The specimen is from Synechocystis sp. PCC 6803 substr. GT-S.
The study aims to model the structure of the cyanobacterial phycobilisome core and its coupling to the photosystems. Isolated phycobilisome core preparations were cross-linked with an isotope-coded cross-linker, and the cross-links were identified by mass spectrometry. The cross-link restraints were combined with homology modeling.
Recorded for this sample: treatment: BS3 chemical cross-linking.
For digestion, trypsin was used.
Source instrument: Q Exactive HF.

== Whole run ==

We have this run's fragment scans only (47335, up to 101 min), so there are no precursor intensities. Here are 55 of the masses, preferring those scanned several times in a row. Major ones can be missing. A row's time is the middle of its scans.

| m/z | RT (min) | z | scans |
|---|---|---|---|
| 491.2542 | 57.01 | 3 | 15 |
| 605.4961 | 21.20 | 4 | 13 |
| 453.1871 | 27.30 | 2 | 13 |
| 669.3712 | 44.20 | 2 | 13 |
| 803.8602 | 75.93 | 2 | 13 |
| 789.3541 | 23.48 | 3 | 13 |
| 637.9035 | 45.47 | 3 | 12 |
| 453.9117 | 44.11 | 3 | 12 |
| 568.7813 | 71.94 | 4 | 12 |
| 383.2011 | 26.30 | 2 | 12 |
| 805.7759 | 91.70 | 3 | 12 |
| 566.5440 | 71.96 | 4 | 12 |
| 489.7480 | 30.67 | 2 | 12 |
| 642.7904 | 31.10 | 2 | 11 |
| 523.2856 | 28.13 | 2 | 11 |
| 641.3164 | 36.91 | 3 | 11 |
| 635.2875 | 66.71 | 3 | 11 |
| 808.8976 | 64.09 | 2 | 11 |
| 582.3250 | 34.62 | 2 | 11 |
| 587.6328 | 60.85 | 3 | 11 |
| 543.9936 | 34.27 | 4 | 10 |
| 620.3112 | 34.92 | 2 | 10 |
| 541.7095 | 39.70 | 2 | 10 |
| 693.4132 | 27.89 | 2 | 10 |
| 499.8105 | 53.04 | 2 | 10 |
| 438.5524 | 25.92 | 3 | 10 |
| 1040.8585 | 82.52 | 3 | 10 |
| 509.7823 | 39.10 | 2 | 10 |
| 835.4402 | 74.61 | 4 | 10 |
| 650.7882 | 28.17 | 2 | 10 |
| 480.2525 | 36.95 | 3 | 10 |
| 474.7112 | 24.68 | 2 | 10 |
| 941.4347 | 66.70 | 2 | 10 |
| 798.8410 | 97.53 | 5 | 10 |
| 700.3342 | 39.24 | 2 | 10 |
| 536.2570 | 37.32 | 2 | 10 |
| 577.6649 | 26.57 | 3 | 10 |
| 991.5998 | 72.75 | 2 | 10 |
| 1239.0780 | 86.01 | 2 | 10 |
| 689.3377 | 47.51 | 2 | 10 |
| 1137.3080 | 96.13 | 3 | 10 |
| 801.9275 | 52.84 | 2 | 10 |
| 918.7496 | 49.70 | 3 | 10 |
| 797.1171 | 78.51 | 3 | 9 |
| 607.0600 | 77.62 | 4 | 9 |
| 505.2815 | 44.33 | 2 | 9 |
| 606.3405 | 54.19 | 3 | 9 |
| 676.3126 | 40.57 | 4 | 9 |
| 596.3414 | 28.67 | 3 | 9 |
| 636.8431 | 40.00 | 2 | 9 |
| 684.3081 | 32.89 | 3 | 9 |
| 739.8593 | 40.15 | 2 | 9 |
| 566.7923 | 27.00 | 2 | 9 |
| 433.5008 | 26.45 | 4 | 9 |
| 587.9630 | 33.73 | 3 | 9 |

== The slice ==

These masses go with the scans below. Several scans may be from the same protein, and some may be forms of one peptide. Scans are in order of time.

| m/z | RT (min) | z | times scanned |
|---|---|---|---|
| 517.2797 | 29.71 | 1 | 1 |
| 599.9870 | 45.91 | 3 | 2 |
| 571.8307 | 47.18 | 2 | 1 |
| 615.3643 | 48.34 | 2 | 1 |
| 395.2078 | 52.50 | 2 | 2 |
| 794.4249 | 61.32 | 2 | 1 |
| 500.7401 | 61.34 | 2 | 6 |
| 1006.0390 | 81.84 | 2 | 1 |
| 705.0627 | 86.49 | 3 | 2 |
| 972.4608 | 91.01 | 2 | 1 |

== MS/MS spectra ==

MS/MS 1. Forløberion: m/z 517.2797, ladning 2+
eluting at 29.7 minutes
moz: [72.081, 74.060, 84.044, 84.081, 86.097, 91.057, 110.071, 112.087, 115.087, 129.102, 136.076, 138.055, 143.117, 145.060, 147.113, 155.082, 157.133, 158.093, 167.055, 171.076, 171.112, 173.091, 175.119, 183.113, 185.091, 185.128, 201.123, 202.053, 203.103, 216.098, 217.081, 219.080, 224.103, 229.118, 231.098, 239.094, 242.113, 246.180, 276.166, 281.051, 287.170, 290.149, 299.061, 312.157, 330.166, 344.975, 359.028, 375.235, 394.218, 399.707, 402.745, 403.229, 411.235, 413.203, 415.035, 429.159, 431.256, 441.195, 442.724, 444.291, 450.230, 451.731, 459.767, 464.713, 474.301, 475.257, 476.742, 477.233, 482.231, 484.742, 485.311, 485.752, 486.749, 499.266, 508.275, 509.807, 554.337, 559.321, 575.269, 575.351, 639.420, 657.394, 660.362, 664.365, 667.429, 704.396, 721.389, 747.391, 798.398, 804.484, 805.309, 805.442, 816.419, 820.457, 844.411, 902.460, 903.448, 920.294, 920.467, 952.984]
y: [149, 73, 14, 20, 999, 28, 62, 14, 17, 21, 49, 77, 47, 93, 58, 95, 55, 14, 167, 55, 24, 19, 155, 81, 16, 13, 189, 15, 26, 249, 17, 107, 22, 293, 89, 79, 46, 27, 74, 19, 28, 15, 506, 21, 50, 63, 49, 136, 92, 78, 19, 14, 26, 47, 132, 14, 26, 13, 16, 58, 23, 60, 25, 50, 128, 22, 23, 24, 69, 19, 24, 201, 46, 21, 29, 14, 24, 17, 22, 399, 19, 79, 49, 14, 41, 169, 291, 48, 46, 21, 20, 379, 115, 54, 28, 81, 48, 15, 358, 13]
Possible identities:
#1 IDTETVVTR | very high
Peak identities: imm(V) (72.081) | imm(T) (74.060) | imm(E-H2O) (84.044) | imm(L/I) (86.097) | imm(R-NH3) (112.087) | y1-NH3 (158.093) | y1 (175.119) | a2 (201.123) | int(TE-CO) (203.103) | int(DT) (217.081) | b2 (229.118) | int(TE) (231.098) | y2 (276.166) | b3-H2O (312.157) | b3 (330.166) | y3 (375.235) | y7-H2O^2 (394.218) | y7^2 (403.229) | b4-H2O (441.195) | y8-H2O^2 (451.731) | y4 (474.301) | precursor-H2O^2 (508.275) | y5 (575.351) | y6 (704.396) | y7 (805.442) | y8-H2O (902.460) | y8-NH3 (903.448) | y8 (920.467)

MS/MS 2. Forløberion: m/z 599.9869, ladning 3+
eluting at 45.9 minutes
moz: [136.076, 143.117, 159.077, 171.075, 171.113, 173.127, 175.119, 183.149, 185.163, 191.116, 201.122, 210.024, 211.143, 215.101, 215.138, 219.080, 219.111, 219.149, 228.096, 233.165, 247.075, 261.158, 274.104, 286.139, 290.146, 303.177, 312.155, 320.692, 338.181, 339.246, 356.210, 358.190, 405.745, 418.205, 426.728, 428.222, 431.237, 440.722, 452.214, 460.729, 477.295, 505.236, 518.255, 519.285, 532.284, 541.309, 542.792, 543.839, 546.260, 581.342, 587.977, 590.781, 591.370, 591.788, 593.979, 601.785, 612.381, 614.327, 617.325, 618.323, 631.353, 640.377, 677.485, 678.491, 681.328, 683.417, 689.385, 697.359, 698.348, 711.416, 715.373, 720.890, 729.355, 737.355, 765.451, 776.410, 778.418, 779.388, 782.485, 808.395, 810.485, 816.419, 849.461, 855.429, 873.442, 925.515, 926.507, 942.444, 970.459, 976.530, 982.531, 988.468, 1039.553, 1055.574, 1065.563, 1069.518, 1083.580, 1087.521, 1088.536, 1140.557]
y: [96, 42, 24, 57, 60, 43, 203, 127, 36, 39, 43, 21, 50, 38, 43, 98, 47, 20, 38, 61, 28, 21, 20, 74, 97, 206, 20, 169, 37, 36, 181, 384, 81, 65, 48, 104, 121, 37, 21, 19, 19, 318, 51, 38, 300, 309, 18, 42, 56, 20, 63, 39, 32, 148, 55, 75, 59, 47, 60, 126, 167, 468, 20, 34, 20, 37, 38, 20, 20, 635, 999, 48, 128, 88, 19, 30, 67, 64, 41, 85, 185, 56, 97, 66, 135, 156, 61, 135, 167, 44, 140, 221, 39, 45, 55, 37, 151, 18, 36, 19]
Possible identities:
#1 RGDVIVAVDGTPISDGAR | very high
Peak identities: int(VA-CO) (143.117) | int(GT) (159.077) | int(VA) (171.113) | int(IS-CO) (173.127) | y1 (175.119) | int(PI-CO) (183.149) | int(IS) (201.122) | int(PI) (211.143) | int(DV) (215.101) | int(DGT) (274.104) | int(AVD) (286.139) | y3 (303.177) | b6^2 (320.692) | b7^2 (356.210) | y7^2 (358.190) | b8^2 (405.745) | y4 (418.205) | b4 (428.222) | y5 (505.236) | b5 (541.309) | precursor-H2O^3 (593.979) | a6 (612.381) | y6 (618.323) | b6 (640.377) | a7 (683.417) | y7-H2O (697.359) | y7-NH3 (698.348) | b7 (711.416) | y7 (715.373) | a8 (782.485) | b8 (810.485) | y8 (816.419) | y9-H2O (855.429) | y9 (873.442) | b9 (925.515) | y10-H2O (970.459) | b10 (982.531) | y10 (988.468) | b11-H2O (1065.563) | y11-H2O (1069.518) | b11 (1083.580) | y12-H2O (1140.557)

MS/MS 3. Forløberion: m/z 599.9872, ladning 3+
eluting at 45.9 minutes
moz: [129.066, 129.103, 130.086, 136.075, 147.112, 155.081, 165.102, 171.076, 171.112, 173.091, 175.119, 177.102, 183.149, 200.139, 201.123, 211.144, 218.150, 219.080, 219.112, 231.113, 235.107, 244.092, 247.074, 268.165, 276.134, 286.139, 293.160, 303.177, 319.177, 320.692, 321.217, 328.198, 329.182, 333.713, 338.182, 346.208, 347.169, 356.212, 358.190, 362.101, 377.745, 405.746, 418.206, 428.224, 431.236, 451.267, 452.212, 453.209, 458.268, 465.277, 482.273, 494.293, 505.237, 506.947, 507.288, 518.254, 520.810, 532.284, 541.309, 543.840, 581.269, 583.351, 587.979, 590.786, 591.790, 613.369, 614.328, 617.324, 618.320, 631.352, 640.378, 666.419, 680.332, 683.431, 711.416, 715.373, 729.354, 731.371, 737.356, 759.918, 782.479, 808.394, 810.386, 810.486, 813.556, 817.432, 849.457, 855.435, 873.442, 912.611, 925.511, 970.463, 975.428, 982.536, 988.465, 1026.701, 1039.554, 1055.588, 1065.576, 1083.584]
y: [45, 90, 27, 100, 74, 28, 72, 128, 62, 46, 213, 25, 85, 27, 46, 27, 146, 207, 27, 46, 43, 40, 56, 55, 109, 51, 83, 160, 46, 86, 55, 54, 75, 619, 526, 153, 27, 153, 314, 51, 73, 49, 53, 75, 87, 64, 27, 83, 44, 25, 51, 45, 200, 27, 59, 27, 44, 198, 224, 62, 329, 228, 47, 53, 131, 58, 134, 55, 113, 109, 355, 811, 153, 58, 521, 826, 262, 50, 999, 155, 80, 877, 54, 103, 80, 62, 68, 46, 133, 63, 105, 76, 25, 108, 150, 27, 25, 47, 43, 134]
The same precursor as scan 2 and at about the same time. The peaks in common include scan 2's y3, y4, y5, y6, y7, y7^2, y9 and y10.
Possible identities:
#1 RGDVIVAVDGTPISDGAR | very high
Peak identities: y1 (175.119) | int(DGA) (244.092) | int(AVD) (286.139) | y3 (303.177) | b6^2 (320.692) | b7^2 (356.212) | y7^2 (358.190) | b8^2 (405.746) | y4 (418.206) | b4 (428.224) | y5 (505.237) | b5 (541.309) | y6 (618.320) | b6 (640.378) | b7 (711.416) | y7 (715.373) | b8 (810.486) | y9-H2O (855.435) | y9 (873.442) | b9 (925.511) | y10-H2O (970.463) | b10 (982.536) | y10 (988.465) | a11 (1055.588) | b11-H2O (1065.576) | b11 (1083.584)

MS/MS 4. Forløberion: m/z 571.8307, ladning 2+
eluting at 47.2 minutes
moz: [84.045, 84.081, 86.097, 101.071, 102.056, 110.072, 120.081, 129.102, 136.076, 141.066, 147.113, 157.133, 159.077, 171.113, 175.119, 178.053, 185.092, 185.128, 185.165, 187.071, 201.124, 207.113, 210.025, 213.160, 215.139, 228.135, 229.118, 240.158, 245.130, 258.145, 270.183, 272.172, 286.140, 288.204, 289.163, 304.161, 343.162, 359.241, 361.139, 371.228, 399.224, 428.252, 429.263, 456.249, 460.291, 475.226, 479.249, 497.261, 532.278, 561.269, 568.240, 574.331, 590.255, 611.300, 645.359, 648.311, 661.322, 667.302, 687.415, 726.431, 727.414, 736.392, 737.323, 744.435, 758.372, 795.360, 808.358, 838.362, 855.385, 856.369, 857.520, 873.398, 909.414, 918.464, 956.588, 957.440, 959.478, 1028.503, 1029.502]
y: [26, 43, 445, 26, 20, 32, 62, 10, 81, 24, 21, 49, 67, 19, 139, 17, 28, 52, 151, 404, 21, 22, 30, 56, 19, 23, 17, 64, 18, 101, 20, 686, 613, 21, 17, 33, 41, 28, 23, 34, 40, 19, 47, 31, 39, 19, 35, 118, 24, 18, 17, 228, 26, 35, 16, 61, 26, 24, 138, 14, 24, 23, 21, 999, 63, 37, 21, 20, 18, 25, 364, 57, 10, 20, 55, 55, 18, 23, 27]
Possible identities:
#1 GEVIGINTAIR | very high
Peak identities: imm(E-H2O) (84.045) | imm(L/I) (86.097) | imm(E) (102.056) | int(AI-CO) (157.133) | a2 (159.077) | int(IG) (171.113) | y1 (175.119) | int(AI) (185.128) | int(VI-CO) (185.165) | b2 (187.071) | int(EV-CO) (201.124) | int(VI) (213.160) | int(IN) (228.135) | int(EV) (229.118) | a3 (258.145) | int(VIG) (270.183) | b3 (286.140) | y2 (288.204) | y3 (359.241) | a4 (371.228) | b4 (399.224) | a5 (428.252) | y8^2 (429.263) | b5 (456.249) | y4 (460.291) | y5 (574.331) | y6 (687.415) | y7-H2O (726.431) | y7-NH3 (727.414) | y7 (744.435) | y8 (857.520) | y9 (956.588)

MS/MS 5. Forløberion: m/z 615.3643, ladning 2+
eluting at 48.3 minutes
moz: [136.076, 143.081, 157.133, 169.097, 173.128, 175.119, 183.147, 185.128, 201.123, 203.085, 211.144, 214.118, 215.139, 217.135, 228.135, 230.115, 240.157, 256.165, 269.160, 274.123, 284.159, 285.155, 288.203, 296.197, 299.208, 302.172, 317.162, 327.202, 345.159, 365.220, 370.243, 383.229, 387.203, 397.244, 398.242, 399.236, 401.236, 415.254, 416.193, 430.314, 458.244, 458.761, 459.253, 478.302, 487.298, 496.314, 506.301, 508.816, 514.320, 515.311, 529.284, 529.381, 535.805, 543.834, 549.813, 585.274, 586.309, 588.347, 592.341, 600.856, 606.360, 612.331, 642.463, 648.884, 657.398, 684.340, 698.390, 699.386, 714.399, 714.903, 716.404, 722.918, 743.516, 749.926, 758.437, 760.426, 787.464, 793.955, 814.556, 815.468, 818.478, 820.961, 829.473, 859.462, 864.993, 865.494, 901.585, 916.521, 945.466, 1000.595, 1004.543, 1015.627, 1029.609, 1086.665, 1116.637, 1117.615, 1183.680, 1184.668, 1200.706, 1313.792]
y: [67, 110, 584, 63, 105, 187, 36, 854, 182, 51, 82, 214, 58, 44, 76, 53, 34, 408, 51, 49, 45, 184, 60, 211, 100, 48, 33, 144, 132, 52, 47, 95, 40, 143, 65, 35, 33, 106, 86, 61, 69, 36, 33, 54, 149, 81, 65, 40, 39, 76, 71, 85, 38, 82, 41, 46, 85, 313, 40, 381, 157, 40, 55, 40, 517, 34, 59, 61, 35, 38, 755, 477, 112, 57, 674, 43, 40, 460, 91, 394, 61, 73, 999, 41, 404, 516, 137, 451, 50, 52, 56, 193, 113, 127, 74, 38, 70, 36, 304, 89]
Possible identities:
#1 LSLTVQTAQLR | very high
Peak identities: a2 (173.128) | y1 (175.119) | b2 (201.123) | int(SLT-H2O) (284.159) | y2 (288.203) | b3-H2O (296.197) | int(SLT) (302.172) | b4-H2O (397.244) | y3-NH3 (399.236) | int(SLTV) (401.236) | b4 (415.254) | y8^2 (458.761) | y4 (487.298) | b5-H2O (496.314) | y9-H2O^2 (506.301) | b5 (514.320) | y9^2 (515.311) | y10-H2O^2 (549.813) | y5 (588.347) | precursor-H2O^2 (606.360) | y6-H2O (698.390) | y6 (716.404) | y7 (815.468) | y8 (916.521) | y9 (1029.609) | y10 (1116.637)

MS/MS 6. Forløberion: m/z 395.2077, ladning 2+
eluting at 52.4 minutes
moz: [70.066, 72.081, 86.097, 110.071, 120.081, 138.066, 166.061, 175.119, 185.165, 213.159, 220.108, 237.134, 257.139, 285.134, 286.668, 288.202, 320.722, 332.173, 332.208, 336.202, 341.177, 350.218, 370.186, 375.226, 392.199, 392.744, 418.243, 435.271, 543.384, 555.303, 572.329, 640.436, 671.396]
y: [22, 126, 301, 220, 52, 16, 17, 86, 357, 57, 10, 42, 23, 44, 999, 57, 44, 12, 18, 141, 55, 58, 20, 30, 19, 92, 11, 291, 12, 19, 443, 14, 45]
Possible identities: no peptide assigned

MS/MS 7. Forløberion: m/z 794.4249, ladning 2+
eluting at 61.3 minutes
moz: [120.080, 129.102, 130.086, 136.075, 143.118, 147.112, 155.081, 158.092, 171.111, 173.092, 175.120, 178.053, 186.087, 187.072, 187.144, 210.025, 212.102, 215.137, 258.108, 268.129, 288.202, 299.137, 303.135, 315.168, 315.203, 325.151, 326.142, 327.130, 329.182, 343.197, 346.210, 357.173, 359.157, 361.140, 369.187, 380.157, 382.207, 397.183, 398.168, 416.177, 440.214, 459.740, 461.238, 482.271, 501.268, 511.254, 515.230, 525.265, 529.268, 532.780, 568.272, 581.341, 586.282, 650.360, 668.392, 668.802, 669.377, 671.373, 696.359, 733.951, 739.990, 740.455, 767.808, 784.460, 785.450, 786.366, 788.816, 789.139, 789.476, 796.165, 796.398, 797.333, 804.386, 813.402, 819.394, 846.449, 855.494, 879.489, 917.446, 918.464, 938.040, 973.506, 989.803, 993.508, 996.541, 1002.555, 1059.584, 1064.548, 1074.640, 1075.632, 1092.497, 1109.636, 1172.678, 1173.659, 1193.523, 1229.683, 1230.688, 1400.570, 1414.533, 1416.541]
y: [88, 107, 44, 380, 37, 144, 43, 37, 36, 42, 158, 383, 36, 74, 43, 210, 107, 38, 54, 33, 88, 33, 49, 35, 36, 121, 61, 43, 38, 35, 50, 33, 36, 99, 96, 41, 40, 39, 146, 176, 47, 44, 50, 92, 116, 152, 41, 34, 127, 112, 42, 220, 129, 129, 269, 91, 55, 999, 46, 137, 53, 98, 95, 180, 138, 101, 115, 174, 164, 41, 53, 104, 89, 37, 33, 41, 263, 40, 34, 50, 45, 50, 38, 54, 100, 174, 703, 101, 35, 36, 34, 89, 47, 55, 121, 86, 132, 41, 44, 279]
Possible identities:
#1 ADATGIGFAIPIDQAK | very high
Peak identities: imm(F) (120.080) | y1-H2O (129.102) | y1-NH3 (130.086) | y1 (147.112) | b2 (187.072) | b3 (258.108) | y3-NH3 (329.182) | int(ATGI) (343.197) | y3 (346.210) | b4 (359.157) | b5-H2O (398.168) | b5 (416.177) | y4 (461.238) | a6 (501.268) | b6-H2O (511.254) | int(PIDQA) (525.265) | b6 (529.268) | b7-H2O (568.272) | b7 (586.282) | y6 (671.373) | y7 (784.460) | b9-H2O (786.366) | b9 (804.386) | y8 (855.494) | y9 (1002.555) | y10 (1059.584) | y11 (1172.678) | y12 (1229.683)

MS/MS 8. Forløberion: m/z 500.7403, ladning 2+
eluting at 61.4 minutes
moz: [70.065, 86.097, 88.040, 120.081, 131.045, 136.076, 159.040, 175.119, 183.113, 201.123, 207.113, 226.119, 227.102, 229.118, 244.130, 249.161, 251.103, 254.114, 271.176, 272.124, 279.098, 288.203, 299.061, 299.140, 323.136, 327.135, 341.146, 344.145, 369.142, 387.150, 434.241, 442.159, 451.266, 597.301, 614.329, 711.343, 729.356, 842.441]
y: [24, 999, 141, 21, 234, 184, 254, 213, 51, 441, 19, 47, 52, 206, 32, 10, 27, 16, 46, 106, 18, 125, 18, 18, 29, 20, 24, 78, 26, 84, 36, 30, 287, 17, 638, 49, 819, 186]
Possible identities: unknown

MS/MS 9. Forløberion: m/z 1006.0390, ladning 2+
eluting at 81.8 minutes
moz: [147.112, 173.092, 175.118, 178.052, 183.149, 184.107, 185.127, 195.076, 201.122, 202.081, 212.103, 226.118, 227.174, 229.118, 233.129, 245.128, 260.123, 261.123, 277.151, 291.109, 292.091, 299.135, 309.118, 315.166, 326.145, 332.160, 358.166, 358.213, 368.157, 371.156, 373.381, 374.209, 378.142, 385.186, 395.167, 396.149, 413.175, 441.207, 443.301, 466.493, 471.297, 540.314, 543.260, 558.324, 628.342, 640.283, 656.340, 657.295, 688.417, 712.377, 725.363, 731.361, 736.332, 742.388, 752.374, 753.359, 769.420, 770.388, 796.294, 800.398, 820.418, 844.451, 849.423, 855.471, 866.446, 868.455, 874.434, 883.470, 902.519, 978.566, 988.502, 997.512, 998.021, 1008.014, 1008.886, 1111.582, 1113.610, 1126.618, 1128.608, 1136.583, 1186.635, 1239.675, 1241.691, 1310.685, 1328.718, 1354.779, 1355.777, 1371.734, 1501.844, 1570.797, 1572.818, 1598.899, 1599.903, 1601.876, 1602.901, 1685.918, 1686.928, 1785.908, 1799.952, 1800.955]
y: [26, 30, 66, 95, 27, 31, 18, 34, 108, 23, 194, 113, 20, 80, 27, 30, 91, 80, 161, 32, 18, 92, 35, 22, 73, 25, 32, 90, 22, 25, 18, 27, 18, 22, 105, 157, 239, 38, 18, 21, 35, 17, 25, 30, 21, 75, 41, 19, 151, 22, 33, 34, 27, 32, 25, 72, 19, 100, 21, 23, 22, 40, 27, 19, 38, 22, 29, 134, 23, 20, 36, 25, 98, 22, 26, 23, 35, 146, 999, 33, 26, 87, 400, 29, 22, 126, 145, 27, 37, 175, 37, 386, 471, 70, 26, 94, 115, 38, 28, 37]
Possible identities:
#1 NPNSPFIIPEVDGILVMR | very high
Peak identities: y1 (175.118) | a2 (184.107) | b2-NH3 (195.076) | int(EV-CO) (201.122) | int(NS) (202.081) | b2 (212.103) | int(II) (227.174) | int(EV) (229.118) | int(PF) (245.128) | int(PNS) (299.135) | b3-NH3 (309.118) | b3 (326.145) | int(SPF) (332.160) | int(PFI) (358.213) | a4 (385.186) | b4-H2O (395.167) | b4-NH3 (396.149) | b4 (413.175) | int(PFII) (471.297) | b6-NH3 (640.283) | int(PNSPFI) (656.340) | b6 (657.295) | y6 (688.417) | a7 (742.388) | b7-H2O (752.374) | b7-NH3 (753.359) | b7 (770.388) | a8 (855.471) | b8-NH3 (866.446) | b8 (883.470) | y8 (902.519) | precursor-NH3^2 (997.512) | y10-NH3 (1111.582) | y10 (1128.608) | y11 (1241.691) | y12 (1354.779) | y12 isotope (1355.777) | y13 (1501.844) | y14 (1598.899) | y14 isotope (1599.903) | y15 (1685.918) | y15 isotope (1686.928) | y16 (1799.952) | y16 isotope (1800.955)

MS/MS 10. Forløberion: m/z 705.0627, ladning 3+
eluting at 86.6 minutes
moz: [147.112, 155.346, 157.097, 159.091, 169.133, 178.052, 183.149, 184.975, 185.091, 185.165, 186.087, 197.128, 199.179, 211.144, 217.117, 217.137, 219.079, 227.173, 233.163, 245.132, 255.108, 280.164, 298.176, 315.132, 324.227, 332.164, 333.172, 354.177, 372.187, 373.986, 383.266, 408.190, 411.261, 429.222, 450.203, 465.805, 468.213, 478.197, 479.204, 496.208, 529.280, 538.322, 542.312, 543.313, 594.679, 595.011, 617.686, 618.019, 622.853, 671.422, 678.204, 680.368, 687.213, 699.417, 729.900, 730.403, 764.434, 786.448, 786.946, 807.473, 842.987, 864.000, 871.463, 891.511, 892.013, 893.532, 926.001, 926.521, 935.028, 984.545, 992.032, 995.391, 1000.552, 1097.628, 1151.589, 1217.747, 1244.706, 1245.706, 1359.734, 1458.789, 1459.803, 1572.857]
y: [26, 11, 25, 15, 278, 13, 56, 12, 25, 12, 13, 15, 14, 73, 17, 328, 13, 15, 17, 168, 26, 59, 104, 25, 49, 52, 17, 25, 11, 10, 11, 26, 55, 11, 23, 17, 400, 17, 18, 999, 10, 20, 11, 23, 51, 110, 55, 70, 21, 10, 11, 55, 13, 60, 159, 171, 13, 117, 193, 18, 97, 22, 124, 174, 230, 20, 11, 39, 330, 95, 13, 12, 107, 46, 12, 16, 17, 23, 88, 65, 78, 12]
Possible identities:
#1 IMSPLIVDFLLGDRPLGEK | very high
Peak identities: y1 (147.112) | a2 (217.137) | b2 (245.132) | int(SPL-H2O) (280.164) | int(SPL) (298.176) | int(PLI) (324.227) | b3 (332.164) | y3 (333.172) | int(SPLI) (411.261) | b4 (429.222) | int(PLIVD) (538.322) | y5 (543.313) | y16^3 (594.679) | y11^2 (622.853) | y12^2 (680.368) | y6 (699.417) | y13^2 (729.900) | y13^2 isotope (730.403) | y14^2 (786.448) | y14^2 isotope (786.946) | y15^2 (842.987) | y8 (871.463) | y16^2 (891.511) | y16^2 isotope (892.013) | y17-NH3^2 (926.521) | y17^2 (935.028) | y9 (984.545) | y18-NH3^2 (992.032) | y18^2 (1000.552) | y10 (1097.628) | y11 (1244.706) | y11 isotope (1245.706) | y12 (1359.734) | y13 (1458.789) | y13 isotope (1459.803)

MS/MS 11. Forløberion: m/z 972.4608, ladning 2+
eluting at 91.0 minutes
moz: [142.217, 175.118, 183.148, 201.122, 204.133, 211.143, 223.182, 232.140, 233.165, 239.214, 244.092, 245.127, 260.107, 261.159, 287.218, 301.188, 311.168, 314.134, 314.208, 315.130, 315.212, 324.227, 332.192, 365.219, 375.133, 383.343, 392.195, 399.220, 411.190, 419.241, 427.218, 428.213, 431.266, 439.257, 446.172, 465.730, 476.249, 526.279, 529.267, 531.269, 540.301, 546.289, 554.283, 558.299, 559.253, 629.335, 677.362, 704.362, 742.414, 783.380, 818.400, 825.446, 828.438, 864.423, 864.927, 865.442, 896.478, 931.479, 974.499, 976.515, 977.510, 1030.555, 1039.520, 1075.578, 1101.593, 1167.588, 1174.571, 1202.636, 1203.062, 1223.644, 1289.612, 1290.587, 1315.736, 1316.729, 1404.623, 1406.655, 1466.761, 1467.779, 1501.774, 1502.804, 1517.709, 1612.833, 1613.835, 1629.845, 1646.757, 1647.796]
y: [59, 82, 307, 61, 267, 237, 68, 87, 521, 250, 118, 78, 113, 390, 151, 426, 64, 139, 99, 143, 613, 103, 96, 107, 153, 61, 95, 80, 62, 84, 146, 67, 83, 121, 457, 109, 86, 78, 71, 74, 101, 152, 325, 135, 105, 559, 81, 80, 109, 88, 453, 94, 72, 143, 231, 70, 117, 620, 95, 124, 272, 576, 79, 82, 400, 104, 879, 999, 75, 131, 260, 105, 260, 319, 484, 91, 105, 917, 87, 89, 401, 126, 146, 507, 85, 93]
Possible identities:
#1 TDPILDDPFFQEFFGR | very high
Peak identities: y1 (175.118) | y2 (232.140) | b3 (314.134) | a4 (399.220) | b4 (427.218) | y4 (526.279) | b5 (540.301) | y6 (783.380) | y14^2 (864.423) | y14^2 isotope (864.927) | y9 (1174.571) | b11 (1289.612) | y11 (1404.623) | y12 (1517.709)
Likely also present: FLSQPFFVAEVFTGAPGK, 2+, precursor 971.51. Ions: y2 (204.133) | b2 (261.159) | y3 (301.188) | b4 (476.249) | y7 (677.362) | y10 (976.515) | y11 (1075.578) | y14 (1466.761)

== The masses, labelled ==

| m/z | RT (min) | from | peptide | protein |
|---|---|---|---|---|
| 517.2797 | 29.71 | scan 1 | IDTETVVTR | hhoA |
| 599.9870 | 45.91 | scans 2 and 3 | RGDVIVAVDGTPISDGAR | hhoA |
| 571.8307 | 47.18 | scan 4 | GEVIGINTAIR | hhoA |
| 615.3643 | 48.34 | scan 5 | LSLTVQTAQLR | hhoA |
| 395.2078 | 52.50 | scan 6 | not assigned | - |
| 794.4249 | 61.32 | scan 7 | ADATGIGFAIPIDQAK | hhoA |
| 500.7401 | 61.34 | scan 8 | not assigned | - |
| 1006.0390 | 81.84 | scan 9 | NPNSPFIIPEVDGILVMR | hhoA |
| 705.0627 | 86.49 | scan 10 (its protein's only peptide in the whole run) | IMSPLIVDFLLGDRPLGEK | Sll1570 protein (P73217) (rests on one peptide) |
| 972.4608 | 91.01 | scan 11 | TDPILDDPFFQEFFGR | hhoA |

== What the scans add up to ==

- Scans 1, 2, 3, 4, 5, 7, 9 and 11: 7 peptides of Putative serine protease HhoA (hhoA, P72780). These scans cover residues 72-80, 82-97, 246-272, 307-324, 338-355 and 380-390 of its 394 residues.